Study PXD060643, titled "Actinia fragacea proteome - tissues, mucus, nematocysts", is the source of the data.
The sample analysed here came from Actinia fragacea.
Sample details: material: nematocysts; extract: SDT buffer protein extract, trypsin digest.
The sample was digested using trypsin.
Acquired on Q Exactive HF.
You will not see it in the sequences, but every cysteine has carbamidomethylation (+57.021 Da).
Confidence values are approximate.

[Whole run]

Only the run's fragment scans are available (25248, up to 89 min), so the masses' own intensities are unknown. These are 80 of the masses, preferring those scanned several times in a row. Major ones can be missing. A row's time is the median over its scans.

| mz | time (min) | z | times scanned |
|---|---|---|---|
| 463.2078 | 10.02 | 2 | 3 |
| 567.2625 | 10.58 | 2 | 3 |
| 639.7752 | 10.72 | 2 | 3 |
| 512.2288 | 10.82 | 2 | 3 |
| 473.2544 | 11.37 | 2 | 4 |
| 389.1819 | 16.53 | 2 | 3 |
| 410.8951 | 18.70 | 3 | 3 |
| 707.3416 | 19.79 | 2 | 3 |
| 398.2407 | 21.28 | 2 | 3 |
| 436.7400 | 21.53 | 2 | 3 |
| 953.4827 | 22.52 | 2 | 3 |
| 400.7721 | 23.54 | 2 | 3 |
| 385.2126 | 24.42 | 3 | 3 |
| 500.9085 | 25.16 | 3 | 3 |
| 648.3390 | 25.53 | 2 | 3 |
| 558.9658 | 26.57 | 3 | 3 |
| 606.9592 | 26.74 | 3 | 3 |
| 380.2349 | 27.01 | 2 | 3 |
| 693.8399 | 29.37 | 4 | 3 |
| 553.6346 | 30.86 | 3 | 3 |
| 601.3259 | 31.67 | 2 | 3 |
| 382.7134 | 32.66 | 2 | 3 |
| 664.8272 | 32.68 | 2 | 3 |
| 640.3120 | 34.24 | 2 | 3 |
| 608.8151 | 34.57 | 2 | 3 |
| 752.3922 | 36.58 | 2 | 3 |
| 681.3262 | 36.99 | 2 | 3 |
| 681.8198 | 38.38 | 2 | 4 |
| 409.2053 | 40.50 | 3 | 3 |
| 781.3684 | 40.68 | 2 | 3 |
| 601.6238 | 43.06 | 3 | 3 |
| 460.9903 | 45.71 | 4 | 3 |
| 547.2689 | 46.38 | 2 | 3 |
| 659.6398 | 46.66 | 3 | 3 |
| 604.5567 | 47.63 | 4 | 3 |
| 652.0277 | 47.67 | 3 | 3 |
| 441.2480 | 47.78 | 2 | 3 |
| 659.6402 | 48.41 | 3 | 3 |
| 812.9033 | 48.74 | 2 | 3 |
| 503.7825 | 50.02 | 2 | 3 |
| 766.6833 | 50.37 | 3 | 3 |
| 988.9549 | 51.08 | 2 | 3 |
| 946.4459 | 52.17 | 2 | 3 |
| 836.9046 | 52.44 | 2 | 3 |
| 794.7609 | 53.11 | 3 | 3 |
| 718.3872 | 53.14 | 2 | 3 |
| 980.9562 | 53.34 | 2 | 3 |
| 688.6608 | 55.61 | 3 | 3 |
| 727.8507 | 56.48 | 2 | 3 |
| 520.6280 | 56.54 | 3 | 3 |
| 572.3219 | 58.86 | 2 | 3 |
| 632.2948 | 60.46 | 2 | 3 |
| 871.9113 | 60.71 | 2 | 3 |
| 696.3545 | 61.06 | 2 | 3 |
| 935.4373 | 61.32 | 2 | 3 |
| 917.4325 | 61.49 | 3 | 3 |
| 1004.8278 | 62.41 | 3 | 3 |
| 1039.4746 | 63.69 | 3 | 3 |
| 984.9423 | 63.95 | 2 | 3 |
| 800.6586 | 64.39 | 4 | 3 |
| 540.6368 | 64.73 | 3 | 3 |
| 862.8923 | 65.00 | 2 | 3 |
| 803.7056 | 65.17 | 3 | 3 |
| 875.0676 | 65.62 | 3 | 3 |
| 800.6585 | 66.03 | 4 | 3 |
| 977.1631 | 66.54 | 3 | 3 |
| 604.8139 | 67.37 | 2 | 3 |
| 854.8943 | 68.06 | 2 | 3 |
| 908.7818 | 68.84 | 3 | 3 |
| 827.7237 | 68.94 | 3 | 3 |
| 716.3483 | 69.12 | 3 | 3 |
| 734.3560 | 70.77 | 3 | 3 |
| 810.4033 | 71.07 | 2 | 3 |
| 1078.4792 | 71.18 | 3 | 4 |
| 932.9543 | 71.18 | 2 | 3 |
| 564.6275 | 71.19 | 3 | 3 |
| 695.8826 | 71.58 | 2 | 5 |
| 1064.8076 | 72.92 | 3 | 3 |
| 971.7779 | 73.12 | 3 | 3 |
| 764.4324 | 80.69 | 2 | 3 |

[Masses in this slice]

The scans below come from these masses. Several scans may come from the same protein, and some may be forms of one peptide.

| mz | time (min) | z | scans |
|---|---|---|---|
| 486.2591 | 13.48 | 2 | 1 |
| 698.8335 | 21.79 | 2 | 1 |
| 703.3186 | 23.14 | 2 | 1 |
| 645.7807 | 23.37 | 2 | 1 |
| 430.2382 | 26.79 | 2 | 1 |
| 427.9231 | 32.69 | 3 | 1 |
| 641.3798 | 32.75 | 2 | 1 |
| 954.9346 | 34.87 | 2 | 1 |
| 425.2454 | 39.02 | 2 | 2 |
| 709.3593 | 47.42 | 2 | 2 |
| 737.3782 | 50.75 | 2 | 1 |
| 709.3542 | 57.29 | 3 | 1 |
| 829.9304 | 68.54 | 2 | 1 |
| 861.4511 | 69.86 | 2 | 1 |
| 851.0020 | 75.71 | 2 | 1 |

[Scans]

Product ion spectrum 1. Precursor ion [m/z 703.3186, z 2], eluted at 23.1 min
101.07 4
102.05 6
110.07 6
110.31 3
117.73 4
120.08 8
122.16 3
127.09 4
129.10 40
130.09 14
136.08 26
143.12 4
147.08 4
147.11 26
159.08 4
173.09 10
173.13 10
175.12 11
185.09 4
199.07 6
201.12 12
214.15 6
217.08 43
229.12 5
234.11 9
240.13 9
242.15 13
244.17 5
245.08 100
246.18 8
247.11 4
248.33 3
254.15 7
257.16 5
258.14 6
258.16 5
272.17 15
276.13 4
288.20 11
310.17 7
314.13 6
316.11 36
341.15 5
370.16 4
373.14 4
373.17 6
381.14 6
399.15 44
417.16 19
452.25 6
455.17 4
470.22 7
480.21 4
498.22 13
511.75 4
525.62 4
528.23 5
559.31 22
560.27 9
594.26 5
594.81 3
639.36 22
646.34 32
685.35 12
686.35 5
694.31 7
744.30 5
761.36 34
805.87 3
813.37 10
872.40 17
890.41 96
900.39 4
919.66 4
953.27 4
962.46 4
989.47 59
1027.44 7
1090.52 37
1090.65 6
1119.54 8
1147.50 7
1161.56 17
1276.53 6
Likeliest peptide: no peptide assigned

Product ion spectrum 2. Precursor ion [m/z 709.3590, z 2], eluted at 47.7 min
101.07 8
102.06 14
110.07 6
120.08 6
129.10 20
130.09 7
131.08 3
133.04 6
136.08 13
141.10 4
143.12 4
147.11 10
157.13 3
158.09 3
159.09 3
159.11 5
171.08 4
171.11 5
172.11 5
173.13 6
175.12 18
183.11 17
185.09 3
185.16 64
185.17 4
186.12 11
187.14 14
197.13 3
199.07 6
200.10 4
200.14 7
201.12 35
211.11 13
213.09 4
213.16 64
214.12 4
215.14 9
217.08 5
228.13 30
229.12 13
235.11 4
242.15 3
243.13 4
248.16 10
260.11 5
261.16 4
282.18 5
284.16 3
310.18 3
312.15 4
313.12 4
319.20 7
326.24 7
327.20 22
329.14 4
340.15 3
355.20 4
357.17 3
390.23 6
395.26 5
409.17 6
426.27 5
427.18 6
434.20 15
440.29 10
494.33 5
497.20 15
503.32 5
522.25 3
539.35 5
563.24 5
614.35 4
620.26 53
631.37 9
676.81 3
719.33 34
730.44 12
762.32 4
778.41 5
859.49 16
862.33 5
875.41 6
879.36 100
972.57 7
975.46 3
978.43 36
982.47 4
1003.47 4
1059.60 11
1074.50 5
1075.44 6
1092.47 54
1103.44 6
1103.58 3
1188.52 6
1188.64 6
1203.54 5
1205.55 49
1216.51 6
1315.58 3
Likeliest peptide: LVLNVCVGESGDR
Confidence in the match: confident
Source protein: Large ribosomal subunit protein uL5 (LOC116292139, A0A6P8HRE4, Actinia tenebrosa)
Annotated peaks: 175.12 (y1); 434.20 (y4); 563.24 (y5); 620.26 (y6); 719.33 (y7); 879.36 (y8); 978.43 (y9); 1092.47 (y10); 1205.55 (y11); 213.16 (b2); 326.24 (b3); 440.29 (b4); 539.35 (b5); 158.09 (y1-NH3); 862.33 (y8-NH3); 1075.44 (y10-NH3); 1188.52 (y11-NH3); 185.16 (a2); 186.12 (internal-NV-CO); 199.07 (internal-ES-H2O); 200.14 (internal-LN-CO); 214.12 (internal-NV); 217.08 (internal-ES); 228.13 (internal-LN); 260.11 (internal-VC); 327.20 (internal-VLN); 426.27 (internal-VLNV); 102.06 (immonium E); 133.04 (immonium C(cam))

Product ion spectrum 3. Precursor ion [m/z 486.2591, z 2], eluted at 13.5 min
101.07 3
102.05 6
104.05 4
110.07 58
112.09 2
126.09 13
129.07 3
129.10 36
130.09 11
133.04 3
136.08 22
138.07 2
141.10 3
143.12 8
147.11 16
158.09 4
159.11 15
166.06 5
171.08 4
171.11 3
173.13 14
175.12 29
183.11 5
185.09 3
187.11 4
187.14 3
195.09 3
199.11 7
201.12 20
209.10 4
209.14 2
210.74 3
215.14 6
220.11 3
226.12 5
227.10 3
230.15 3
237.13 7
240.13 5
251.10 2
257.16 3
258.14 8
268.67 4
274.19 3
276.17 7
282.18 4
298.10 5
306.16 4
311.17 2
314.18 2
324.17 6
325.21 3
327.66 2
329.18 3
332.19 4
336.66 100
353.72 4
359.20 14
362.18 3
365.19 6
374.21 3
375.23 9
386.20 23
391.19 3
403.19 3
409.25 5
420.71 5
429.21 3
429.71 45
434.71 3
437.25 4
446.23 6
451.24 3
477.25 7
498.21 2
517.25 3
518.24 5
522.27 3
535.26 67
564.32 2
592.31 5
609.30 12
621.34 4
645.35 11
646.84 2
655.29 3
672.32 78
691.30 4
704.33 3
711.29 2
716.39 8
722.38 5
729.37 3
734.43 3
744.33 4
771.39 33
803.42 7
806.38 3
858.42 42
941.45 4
Likeliest peptide: ISVHCTVR
Confidence in the match: confident
Source protein: Large ribosomal subunit protein uL5 (LOC116292139, A0A6P8HRE4, Actinia tenebrosa)
Annotated peaks: 175.12 (y1); 274.19 (y2); 375.23 (y3); 535.26 (y4); 672.32 (y5); 336.66 (y5^2); 771.39 (y6); 386.20 (y6^2); 858.42 (y7); 429.71 (y7^2); 201.12 (b2); 437.25 (b4); 158.09 (y1-NH3); 257.16 (y2-NH3); 517.25 (y4-H2O); 518.24 (y4-NH3); 655.29 (y5-NH3); 327.66 (y5-H2O^2); 420.71 (y7-H2O^2); 183.11 (b2-H2O); 282.18 (b3-H2O); 173.13 (a2); 409.25 (a4); 477.25 (precursor-H2O^2); 159.11 (internal-SV-CO); 187.11 (internal-SV); 209.14 (internal-VH-CO); 237.13 (internal-VH); 298.10 (internal-HC); 306.16 (internal-SVH-H2O); 324.17 (internal-SVH); 498.21 (internal-VHCT); 110.07 (immonium H); 112.09 (immonium R-NH3); 133.04 (immonium C(cam))

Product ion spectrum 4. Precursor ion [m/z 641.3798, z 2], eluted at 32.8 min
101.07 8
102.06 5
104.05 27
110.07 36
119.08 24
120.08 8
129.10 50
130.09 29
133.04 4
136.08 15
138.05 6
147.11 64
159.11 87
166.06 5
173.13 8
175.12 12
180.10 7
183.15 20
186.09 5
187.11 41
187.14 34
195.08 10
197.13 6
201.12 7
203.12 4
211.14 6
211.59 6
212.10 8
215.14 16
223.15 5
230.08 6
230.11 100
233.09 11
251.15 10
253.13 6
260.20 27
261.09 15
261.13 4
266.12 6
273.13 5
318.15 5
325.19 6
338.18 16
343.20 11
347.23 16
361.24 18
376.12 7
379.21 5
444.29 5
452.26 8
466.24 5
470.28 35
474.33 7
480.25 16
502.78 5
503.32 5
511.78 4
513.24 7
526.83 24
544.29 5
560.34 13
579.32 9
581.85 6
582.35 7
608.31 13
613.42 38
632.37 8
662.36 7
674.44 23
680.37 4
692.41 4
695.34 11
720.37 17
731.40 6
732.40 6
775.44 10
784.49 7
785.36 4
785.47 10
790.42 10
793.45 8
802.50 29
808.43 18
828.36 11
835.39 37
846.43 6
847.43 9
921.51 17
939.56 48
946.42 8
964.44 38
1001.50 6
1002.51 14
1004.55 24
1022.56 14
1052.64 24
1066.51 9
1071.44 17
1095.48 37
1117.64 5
Likeliest peptide: TQIHQSLLTIK
Confidence in the match: confident
Source protein: Hemicentin-1-like (LOC116296164, A0A6P8I5H0, Actinia tenebrosa)
Annotated peaks: 147.11 (y1); 260.20 (y2); 361.24 (y3); 474.33 (y4); 674.44 (y6); 802.50 (y7); 939.56 (y8); 470.28 (y8^2); 1052.64 (y9); 526.83 (y9^2); 230.11 (b2); 343.20 (b3); 480.25 (b4); 608.31 (b5); 695.34 (b6); 808.43 (b7); 921.51 (b8); 1022.56 (b9); 511.78 (b9^2); 129.10 (y1-H2O); 130.09 (y1-NH3); 784.49 (y7-H2O); 785.47 (y7-NH3); 581.85 (y10-H2O^2); 582.35 (y10-NH3^2); 212.10 (b2-H2O); 325.19 (b3-H2O); 790.42 (b7-H2O); 452.26 (b8-H2O^2); 1004.55 (b9-H2O); 502.78 (b9-H2O^2); 1117.64 (b10-H2O); 632.37 (precursor-H2O^2); 173.13 (internal-SL-CO); 187.14 (internal-LT-CO); 197.13 (internal-LT-H2O); 201.12 (internal-SL); 215.14 (internal-LT); 223.15 (internal-IH-CO); 251.15 (internal-IH); 266.12 (internal-HQ); 379.21 (internal-QIH); 466.24 (internal-IHQS); 101.07 (immonium Q); 110.07 (immonium H)

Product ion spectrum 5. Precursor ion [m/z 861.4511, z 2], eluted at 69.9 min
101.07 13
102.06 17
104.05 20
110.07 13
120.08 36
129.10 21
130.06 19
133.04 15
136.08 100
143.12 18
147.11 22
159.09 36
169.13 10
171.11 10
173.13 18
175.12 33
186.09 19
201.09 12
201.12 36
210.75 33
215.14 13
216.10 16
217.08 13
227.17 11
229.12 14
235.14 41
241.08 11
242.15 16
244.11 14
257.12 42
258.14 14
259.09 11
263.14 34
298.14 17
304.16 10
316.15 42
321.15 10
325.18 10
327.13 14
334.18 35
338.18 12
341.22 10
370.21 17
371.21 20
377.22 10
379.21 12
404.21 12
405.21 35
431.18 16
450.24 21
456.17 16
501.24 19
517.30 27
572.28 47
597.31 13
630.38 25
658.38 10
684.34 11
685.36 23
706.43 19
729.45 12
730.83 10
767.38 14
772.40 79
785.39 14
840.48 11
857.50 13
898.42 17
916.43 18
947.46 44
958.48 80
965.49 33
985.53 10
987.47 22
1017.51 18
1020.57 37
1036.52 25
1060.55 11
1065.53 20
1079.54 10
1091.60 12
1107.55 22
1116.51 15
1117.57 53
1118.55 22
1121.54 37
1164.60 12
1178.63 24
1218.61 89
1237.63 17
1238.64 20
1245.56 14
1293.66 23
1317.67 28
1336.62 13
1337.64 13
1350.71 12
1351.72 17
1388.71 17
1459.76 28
Likeliest peptide: ISDLDSAYQVLLQEK
Confidence in the match: probable
Competing matches: YVAAVTGICELIQER (unlikely)
Source protein: Centrosomal protein of 290 kDa-like (LOC116302632, A0A6P8IMQ0, Actinia tenebrosa)
Annotated peaks, assuming the first: 147.11 (y1); 404.21 (y3); 517.30 (y4); 630.38 (y5); 729.45 (y6); 857.50 (y7); 1020.57 (y8); 1091.60 (y9); 1178.63 (y10); 1293.66 (y11); 201.12 (b2); 316.15 (b3); 129.10 (y1-H2O); 258.14 (y2-H2O); 840.48 (y7-NH3); 298.14 (b3-H2O); 173.13 (a2); 101.07 (immonium Q); 102.06 (immonium E); 136.08 (immonium Y)

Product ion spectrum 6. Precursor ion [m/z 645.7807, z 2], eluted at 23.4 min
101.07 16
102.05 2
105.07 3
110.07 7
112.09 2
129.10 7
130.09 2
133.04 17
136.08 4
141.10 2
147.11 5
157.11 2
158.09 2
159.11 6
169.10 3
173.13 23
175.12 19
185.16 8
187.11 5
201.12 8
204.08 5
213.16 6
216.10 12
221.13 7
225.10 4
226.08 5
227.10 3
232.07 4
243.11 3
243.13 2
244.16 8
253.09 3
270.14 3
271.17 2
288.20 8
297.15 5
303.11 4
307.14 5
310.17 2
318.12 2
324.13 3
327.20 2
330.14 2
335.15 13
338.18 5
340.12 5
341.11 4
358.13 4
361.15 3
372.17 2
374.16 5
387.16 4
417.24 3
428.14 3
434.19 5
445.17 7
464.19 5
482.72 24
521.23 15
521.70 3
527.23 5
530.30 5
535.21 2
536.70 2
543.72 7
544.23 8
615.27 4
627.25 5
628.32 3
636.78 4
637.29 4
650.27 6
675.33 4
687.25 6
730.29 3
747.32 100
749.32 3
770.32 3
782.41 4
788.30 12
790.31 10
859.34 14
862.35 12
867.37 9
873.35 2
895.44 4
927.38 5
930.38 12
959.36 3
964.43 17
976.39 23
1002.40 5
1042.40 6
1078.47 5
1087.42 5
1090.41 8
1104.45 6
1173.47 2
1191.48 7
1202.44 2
Likeliest peptide: NTNDVMNEEPK
Confidence in the match: unlikely
Source protein: Striated muscle preferentially expressed protein kinase-like (LOC116299105, A0A6P8I4W5, Actinia tenebrosa), if the peptide is right
Annotated peaks: 147.11 (y1); 244.16 (y2); 747.32 (y6); 374.16 (y6^2); 216.10 (b2); 330.14 (b3); 445.17 (b4); 544.23 (b5); 129.10 (y1-H2O); 130.09 (y1-NH3); 428.14 (b4-NH3); 636.78 (precursor-H2O^2); 102.05 (immonium E); 637.29 (precursor-H2O^2 M+1)

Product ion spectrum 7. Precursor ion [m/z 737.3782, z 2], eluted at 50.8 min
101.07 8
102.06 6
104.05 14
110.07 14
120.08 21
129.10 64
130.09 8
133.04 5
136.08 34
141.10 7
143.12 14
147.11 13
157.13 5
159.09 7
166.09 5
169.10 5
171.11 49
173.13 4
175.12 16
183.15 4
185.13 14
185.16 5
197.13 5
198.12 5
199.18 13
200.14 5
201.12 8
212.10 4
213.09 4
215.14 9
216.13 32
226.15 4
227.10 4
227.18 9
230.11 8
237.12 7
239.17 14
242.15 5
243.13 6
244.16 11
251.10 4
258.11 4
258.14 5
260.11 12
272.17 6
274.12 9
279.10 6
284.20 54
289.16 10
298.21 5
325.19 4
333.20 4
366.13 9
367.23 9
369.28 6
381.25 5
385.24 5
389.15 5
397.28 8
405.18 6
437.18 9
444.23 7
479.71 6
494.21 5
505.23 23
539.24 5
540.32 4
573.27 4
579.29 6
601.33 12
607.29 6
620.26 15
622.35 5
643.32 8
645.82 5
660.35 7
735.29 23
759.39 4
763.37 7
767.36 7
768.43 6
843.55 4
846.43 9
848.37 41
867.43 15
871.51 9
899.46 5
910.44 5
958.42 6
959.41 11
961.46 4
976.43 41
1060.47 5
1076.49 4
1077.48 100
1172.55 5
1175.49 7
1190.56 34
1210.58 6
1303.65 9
Likeliest peptide: VALLTQLDDSENR
Confidence in the match: confident
Source protein: Centrosomal protein of 290 kDa-like (LOC116302632, A0A6P8IMQ0, Actinia tenebrosa)
Annotated peaks: 175.12 (y1); 289.16 (y2); 505.23 (y4); 620.26 (y5); 735.29 (y6); 848.37 (y7); 976.43 (y8); 1077.48 (y9); 539.24 (y9^2); 1190.56 (y10); 1303.65 (y11); 171.11 (b2); 284.20 (b3); 397.28 (b4); 958.42 (y8-H2O); 959.41 (y8-NH3); 479.71 (y8-H2O^2); 1172.55 (y10-H2O); 643.32 (y11-H2O^2); 143.12 (a2); 369.28 (a4); 157.13 (internal-AL-CO); 185.13 (internal-AL); 197.13 (internal-LT-H2O); 199.18 (internal-LL-CO); 212.10 (internal-TQ-H2O); 215.14 (internal-LT); 227.18 (internal-LL); 230.11 (internal-TQ); 242.15 (internal-QL); 298.21 (internal-ALL); 101.07 (immonium Q); 102.06 (immonium E)

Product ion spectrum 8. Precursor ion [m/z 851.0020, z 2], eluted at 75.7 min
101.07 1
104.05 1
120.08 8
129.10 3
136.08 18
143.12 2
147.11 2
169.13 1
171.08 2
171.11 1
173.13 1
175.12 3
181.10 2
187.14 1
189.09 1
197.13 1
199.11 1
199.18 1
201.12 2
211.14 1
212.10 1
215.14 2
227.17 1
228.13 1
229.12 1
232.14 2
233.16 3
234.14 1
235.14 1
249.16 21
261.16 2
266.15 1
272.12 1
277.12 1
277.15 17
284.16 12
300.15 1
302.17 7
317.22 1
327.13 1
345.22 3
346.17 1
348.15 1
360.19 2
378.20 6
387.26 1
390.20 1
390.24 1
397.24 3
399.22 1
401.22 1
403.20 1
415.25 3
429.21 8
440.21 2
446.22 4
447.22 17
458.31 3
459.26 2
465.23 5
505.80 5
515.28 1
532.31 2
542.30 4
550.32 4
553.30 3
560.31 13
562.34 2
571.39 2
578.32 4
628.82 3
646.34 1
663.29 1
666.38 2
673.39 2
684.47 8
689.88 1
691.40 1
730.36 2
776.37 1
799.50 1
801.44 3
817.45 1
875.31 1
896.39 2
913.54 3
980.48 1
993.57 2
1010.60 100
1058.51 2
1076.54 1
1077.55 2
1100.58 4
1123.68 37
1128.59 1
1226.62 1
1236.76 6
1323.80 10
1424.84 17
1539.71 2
Likeliest peptide: YITSIIPNDIIILGR
Confidence in the match: confident
Source protein: Single-stranded DNA-binding protein, mitochondrial-like (LOC116289394, A0A6P8HAI7, Actinia tenebrosa)
Annotated peaks: 175.12 (y1); 232.14 (y2); 458.31 (y4); 571.39 (y5); 684.47 (y6); 799.50 (y7); 913.54 (y8); 1010.60 (y9); 505.80 (y9^2); 1123.68 (y10); 562.34 (y10^2); 1236.76 (y11); 1323.80 (y12); 1424.84 (y13); 277.15 (b2); 378.20 (b3); 465.23 (b4); 578.32 (b5); 691.40 (b6); 993.57 (y9-NH3); 360.19 (b3-H2O); 447.22 (b4-H2O); 560.31 (b5-H2O); 673.39 (b6-H2O); 249.16 (a2); 550.32 (a5); 171.08 (internal-TS-H2O); 173.13 (internal-SI-CO); 187.14 (internal-IT-CO); 189.09 (internal-TS); 197.13 (internal-IT-H2O); 199.18 (internal-II-CO); 201.12 (internal-SI); 211.14 (internal-IP); 212.10 (internal-PN); 215.14 (internal-IT); 227.17 (internal-II); 229.12 (internal-DI); 284.16 (internal-ITS-H2O); 302.17 (internal-ITS); 327.13 (internal-PND); 415.25 (internal-ITSI); 440.21 (internal-IPND); 553.30 (internal-PNDII); 666.38 (internal-PNDIII); 136.08 (immonium Y)
Likely interfering peptide: GLEVTDQTGIDEFMLQLDGTENK, 3+, precursor 851.74. Ions: 147.11 (y1); 171.11 (b2); 300.15 (b3); 390.20 (y3); 399.22 (b4); 663.29 (y6); 776.37 (y7)

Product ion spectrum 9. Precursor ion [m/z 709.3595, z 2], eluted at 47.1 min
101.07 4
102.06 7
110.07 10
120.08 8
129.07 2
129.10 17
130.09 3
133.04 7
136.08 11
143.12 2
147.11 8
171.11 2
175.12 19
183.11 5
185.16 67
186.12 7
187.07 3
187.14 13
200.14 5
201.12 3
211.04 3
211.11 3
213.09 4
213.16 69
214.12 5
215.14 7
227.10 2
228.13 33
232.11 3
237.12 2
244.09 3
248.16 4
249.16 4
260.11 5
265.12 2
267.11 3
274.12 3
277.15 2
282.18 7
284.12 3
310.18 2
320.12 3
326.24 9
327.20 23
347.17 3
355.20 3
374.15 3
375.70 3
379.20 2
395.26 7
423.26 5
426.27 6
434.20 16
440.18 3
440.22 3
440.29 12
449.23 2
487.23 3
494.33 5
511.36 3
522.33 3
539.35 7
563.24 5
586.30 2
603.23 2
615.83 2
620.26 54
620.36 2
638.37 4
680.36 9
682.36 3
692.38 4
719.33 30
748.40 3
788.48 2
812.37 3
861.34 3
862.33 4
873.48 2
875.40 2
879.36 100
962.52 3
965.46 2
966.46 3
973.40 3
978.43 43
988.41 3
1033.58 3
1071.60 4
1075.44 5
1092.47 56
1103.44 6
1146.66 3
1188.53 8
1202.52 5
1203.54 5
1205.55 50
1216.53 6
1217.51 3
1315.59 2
The same precursor as scan 2. Recurring here: scan 2's y4, y5, y6, y7, y8, y9, y10 and y11.
Likeliest peptide: LVLNVCVGESGDR
Confidence in the match: confident
Source protein: Large ribosomal subunit protein uL5 (LOC116292139, A0A6P8HRE4, Actinia tenebrosa)
Annotated peaks: 175.12 (y1); 347.17 (y3); 434.20 (y4); 563.24 (y5); 620.26 (y6); 719.33 (y7); 879.36 (y8); 440.18 (y8^2); 978.43 (y9); 1092.47 (y10); 1205.55 (y11); 213.16 (b2); 326.24 (b3); 440.29 (b4); 539.35 (b5); 603.23 (y6-NH3); 861.34 (y8-H2O); 862.33 (y8-NH3); 1075.44 (y10-NH3); 1188.53 (y11-NH3); 423.26 (b4-NH3); 522.33 (b5-NH3); 682.36 (b6-NH3); 185.16 (a2); 511.36 (a5); 186.12 (internal-NV-CO); 187.07 (internal-GE); 200.14 (internal-LN-CO); 214.12 (internal-NV); 228.13 (internal-LN); 232.11 (internal-VC-CO); 260.11 (internal-VC); 327.20 (internal-VLN); 374.15 (internal-NVC); 426.27 (internal-VLNV); 487.23 (internal-LNVC); 102.06 (immonium E); 133.04 (immonium C(cam))

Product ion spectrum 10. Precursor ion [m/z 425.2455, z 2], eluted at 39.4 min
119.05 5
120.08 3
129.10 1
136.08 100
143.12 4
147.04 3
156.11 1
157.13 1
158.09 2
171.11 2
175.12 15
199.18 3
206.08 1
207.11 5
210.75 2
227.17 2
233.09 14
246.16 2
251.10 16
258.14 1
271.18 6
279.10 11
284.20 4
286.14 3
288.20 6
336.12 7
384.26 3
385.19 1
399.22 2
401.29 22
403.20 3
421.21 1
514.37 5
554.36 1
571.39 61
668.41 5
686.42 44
Likeliest peptide: YDGIILR
Confidence in the match: confident
Source protein: Large ribosomal subunit protein uL5 (LOC116292139, A0A6P8HRE4, Actinia tenebrosa)
Annotated peaks: 175.12 (y1); 288.20 (y2); 401.29 (y3); 514.37 (y4); 571.39 (y5); 686.42 (y6); 279.10 (b2); 336.12 (b3); 158.09 (y1-NH3); 271.18 (y2-NH3); 384.26 (y3-NH3); 554.36 (y5-NH3); 668.41 (y6-H2O); 251.10 (a2); 143.12 (internal-GI-CO); 171.11 (internal-GI); 199.18 (internal-II-CO); 227.17 (internal-II); 284.20 (internal-GII); 286.14 (internal-DGI); 399.22 (internal-DGII); 136.08 (immonium Y)

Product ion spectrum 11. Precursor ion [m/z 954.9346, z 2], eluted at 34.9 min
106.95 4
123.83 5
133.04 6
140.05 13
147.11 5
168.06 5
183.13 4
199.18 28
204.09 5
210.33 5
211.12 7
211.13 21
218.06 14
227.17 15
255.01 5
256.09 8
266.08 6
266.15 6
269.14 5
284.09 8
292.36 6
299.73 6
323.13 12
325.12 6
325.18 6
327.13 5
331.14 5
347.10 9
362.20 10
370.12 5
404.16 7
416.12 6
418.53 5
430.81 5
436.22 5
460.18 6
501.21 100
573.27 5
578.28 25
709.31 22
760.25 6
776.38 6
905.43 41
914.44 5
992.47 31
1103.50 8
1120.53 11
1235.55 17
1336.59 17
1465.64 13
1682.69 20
Likeliest peptide: IIGCETDQSPVMSESQK
Confidence in the match: confident
Source protein: L-serine deaminase (LOC116295881, A0A6P8HTH8, Actinia tenebrosa)
Annotated peaks: 147.11 (y1); 362.20 (y3); 578.28 (y5); 709.31 (y6); 905.43 (y8); 992.47 (y9); 1120.53 (y10); 1235.55 (y11); 1336.59 (y12); 1465.64 (y13); 1682.69 (y15); 227.17 (b2); 573.27 (b5); 1103.50 (y10-NH3); 199.18 (a2); 218.06 (internal-GC); 331.14 (internal-IGC); 347.10 (internal-GCE); 460.18 (internal-IGCE); 133.04 (immonium C(cam))

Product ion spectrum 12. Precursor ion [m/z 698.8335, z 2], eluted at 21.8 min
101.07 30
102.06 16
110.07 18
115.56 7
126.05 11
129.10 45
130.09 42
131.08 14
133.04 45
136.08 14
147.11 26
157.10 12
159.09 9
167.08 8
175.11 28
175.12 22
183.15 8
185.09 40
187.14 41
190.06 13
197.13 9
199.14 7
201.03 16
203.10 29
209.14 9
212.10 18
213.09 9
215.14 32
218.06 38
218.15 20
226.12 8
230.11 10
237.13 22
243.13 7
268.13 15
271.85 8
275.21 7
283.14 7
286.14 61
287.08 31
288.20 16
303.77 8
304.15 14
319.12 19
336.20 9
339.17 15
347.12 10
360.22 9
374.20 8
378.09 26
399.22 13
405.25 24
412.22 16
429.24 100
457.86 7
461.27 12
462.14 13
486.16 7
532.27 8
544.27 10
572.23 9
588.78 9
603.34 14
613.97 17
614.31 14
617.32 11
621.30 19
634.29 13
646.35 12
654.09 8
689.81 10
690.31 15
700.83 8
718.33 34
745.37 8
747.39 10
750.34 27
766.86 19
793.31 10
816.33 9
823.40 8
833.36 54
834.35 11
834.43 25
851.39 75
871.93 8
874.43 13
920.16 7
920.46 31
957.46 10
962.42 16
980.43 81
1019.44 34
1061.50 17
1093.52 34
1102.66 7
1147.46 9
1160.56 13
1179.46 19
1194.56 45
Likeliest peptide: TTTLETECTNVK
Confidence in the match: confident
Source protein: Centrosomal protein of 290 kDa-like (LOC116302632, A0A6P8IMQ0, Actinia tenebrosa)
Annotated peaks: 147.11 (y1); 360.22 (y3); 461.27 (y4); 621.30 (y5); 750.34 (y6); 851.39 (y7); 980.43 (y8); 1093.52 (y9); 1194.56 (y10); 203.10 (b2); 304.15 (b3); 129.10 (y1-H2O); 130.09 (y1-NH3); 962.42 (y8-H2O); 588.78 (y10-H2O^2); 185.09 (b2-H2O); 286.14 (b3-H2O); 399.22 (b4-H2O); 175.11 (a2); 102.06 (immonium E); 133.04 (immonium C(cam))

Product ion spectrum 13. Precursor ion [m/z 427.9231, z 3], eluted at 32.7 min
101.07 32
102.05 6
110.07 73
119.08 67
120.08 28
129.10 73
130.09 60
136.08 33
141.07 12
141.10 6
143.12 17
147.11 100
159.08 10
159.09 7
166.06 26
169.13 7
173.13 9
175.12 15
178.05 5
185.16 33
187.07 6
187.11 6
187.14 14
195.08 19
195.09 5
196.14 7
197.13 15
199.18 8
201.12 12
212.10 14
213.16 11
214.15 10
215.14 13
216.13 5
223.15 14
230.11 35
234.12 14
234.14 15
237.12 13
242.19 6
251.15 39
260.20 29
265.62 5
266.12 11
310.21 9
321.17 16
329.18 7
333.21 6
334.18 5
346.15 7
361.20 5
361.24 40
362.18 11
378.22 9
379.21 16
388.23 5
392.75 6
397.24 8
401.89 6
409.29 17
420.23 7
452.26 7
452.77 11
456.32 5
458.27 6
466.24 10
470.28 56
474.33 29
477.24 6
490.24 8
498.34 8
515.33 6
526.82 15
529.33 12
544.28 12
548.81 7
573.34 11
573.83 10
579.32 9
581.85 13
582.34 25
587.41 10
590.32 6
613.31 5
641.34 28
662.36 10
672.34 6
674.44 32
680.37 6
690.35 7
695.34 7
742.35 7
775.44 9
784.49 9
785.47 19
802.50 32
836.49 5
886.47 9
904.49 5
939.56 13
The same neutral mass as scan 4, at another charge and at about the same time. Shared peaks include scan 4's y2, y3, y4, y6, y7, y8, y8^2 and y9^2.
Likeliest peptide: TQIHQSLLTIK
Confidence in the match: confident
Source protein: Hemicentin-1-like (LOC116296164, A0A6P8I5H0, Actinia tenebrosa)
Annotated peaks: 147.11 (y1); 260.20 (y2); 361.24 (y3); 474.33 (y4); 587.41 (y5); 674.44 (y6); 802.50 (y7); 939.56 (y8); 470.28 (y8^2); 526.82 (y9^2); 230.11 (b2); 695.34 (b6); 129.10 (y1-H2O); 130.09 (y1-NH3); 242.19 (y2-H2O); 456.32 (y4-H2O); 784.49 (y7-H2O); 785.47 (y7-NH3); 392.75 (y7-H2O^2); 581.85 (y10-H2O^2); 582.34 (y10-NH3^2); 212.10 (b2-H2O); 904.49 (b8-NH3); 452.26 (b8-H2O^2); 329.18 (internal-QSL); 379.21 (internal-QIH); 466.24 (internal-IHQS); 101.07 (immonium Q); 110.07 (immonium H)

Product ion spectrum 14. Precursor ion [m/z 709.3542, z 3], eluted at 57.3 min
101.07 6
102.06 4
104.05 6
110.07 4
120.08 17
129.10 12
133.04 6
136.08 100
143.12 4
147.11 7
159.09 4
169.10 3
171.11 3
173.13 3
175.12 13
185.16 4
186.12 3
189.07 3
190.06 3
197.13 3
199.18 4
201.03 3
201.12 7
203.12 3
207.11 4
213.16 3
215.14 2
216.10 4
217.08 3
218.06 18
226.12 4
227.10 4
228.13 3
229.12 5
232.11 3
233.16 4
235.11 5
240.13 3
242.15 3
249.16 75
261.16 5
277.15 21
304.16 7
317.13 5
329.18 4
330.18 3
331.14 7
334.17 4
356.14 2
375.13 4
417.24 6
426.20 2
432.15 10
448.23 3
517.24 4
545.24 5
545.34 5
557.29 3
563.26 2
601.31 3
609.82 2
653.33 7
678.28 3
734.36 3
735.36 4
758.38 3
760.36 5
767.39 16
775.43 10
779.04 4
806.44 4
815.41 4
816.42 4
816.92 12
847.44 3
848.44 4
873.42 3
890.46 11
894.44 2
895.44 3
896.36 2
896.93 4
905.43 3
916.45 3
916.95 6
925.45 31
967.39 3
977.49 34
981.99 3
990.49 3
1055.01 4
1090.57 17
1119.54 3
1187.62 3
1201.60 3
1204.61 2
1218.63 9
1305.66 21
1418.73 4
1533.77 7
Likeliest peptide: YLGCVDLSQLSDTEKVE(me)R
Confidence in the match: likely
Competing matches: YLGCVDLSQLSDTEK(me)VER (unlikely)
Source protein: 26S proteasome non-ATPase regulatory subunit 13 (LOC116293555, A0A6P8HMC1, Actinia tenebrosa), if the peptide is right
Annotated peaks, assuming the first: 175.12 (y1); 417.24 (y3); 545.34 (y4); 775.43 (y6); 890.46 (y7); 977.49 (y8); 1090.57 (y9); 1218.63 (y10); 609.82 (y10^2); 1305.66 (y11); 653.33 (y11^2); 1418.73 (y12); 1533.77 (y13); 767.39 (y13^2); 816.92 (y14^2); 896.93 (y15^2); 925.45 (y16^2); 981.99 (y17^2); 277.15 (b2); 334.17 (b3); 329.18 (y5-NH3^2); 873.42 (y7-NH3); 1201.60 (y10-NH3); 601.31 (y10-NH3^2); 758.38 (y13-H2O^2); 916.45 (y16-H2O^2); 249.16 (a2); 143.12 (internal-LG-CO); 171.11 (internal-LG); 173.13 (internal-LS-CO); 190.06 (internal-GC-CO); 201.12 (internal-LS); 216.10 (internal-SQ); 217.08 (internal-DT); 218.06 (internal-GC); 229.12 (internal-DL); 242.15 (internal-QL); 317.13 (internal-GCV); 331.14 (internal-LGC); 375.13 (internal-CVD); 432.15 (internal-GCVD); 101.07 (immonium Q); 102.06 (immonium E); 133.04 (immonium C(cam)); 136.08 (immonium Y)

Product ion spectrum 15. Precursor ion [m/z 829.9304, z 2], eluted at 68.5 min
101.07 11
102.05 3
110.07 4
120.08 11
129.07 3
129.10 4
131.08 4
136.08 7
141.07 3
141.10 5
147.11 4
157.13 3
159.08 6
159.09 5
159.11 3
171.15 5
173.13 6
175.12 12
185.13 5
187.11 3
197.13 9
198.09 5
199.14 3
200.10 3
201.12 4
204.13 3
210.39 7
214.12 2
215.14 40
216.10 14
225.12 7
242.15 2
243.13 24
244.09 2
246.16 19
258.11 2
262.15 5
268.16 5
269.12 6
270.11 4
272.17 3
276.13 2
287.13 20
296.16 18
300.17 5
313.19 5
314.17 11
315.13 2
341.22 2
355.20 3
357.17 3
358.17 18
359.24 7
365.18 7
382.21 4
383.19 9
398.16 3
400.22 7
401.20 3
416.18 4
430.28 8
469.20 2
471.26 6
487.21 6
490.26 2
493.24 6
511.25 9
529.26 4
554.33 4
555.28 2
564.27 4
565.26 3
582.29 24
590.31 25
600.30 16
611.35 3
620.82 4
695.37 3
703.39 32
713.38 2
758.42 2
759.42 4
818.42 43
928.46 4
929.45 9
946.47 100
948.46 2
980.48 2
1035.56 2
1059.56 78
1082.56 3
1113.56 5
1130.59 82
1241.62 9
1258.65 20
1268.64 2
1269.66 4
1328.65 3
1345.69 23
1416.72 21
Likeliest peptide: no reliable match

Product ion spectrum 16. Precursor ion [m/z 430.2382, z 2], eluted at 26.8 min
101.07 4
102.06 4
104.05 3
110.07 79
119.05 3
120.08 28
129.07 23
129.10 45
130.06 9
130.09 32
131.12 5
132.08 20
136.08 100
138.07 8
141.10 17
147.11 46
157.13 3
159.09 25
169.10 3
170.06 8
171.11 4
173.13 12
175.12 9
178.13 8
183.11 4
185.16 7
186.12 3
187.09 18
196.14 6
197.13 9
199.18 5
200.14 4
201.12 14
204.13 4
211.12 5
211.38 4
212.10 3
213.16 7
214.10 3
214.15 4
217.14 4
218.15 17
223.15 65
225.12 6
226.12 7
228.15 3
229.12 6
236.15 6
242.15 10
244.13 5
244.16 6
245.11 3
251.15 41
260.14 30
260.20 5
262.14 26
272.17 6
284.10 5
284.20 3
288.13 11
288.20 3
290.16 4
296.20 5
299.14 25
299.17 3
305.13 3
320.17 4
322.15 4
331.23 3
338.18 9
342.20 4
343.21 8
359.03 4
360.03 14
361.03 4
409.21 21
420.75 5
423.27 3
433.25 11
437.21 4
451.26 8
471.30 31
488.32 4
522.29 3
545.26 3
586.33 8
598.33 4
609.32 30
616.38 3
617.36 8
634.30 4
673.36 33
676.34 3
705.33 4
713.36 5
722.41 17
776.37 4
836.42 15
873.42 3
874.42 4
Likeliest peptide: LHSLFDK
Confidence in the match: likely
Competing matches: HLSLFDK (unlikely)
Source protein: Striated muscle preferentially expressed protein kinase-like (LOC116299105, A0A6P8I4W5, Actinia tenebrosa), if the peptide is right
Annotated peaks, assuming the first: 147.11 (y1); 262.14 (y2); 409.21 (y3); 522.29 (y4); 609.32 (y5); 251.15 (b2); 338.18 (b3); 451.26 (b4); 598.33 (b5); 713.36 (b6); 129.10 (y1-H2O); 130.09 (y1-NH3); 244.13 (y2-H2O); 245.11 (y2-NH3); 320.17 (b3-H2O); 433.25 (b4-H2O); 223.15 (a2); 423.27 (a4); 110.07 (immonium H); 120.08 (immonium F)

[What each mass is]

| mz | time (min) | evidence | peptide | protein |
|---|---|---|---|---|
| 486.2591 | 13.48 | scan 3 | ISVHCTVR | Large ribosomal subunit protein uL5 (A0A6P8HRE4) |
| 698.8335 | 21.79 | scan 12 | TTTLETECTNVK | Centrosomal protein of 290 kDa-like (A0A6P8IMQ0) |
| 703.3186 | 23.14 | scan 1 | no label | - |
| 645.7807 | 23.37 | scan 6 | NTNDVMNEEPK (only a guess) | Striated muscle preferentially expressed protein kinase-like (A0A6P8I4W5), if the peptide is right |
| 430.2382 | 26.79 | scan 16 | LHSLFDK (uncertain) | Striated muscle preferentially expressed protein kinase-like (A0A6P8I4W5), if the peptide is right |
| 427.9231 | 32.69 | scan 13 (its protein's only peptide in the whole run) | TQIHQSLLTIK | Hemicentin-1-like (A0A6P8I5H0) (rests on one peptide) |
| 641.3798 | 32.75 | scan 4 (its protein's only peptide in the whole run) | TQIHQSLLTIK | Hemicentin-1-like (A0A6P8I5H0) (rests on one peptide) |
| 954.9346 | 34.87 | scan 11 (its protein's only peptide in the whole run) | IIGCETDQSPVMSESQK | L-serine deaminase (A0A6P8HTH8) (rests on one peptide) |
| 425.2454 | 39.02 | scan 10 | YDGIILR | Large ribosomal subunit protein uL5 (A0A6P8HRE4) |
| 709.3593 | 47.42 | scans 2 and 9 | LVLNVCVGESGDR | Large ribosomal subunit protein uL5 (A0A6P8HRE4) |
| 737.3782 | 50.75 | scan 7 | VALLTQLDDSENR | Centrosomal protein of 290 kDa-like (A0A6P8IMQ0) |
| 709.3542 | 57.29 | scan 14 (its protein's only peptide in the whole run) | YLGCVDLSQLSDTEKVE(me)R (uncertain) | 26S proteasome non-ATPase regulatory subunit 13 (A0A6P8HMC1), if the peptide is right (rests on one peptide) |
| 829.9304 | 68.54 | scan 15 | no label | - |
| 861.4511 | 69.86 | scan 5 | ISDLDSAYQVLLQEK | Centrosomal protein of 290 kDa-like (A0A6P8IMQ0) |
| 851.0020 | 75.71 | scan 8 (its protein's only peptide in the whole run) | YITSIIPNDIIILGR | Single-stranded DNA-binding protein, mitochondrial-like (A0A6P8HAI7) (rests on one peptide) |

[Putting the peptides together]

- Scans 2, 3, 9 and 10: 3 peptides of Large ribosomal subunit protein uL5 (LOC116292139, A0A6P8HRE4, Actinia tenebrosa). These scans cover residues 18-30, 66-73 and 168-174 of its 175 residues.
- Scans 5, 7 and 12: 3 peptides of Centrosomal protein of 290 kDa-like (LOC116302632, A0A6P8IMQ0, Actinia tenebrosa). These scans cover residues 1295-1307, 2187-2201 and 2711-2722 of its 3056 residues.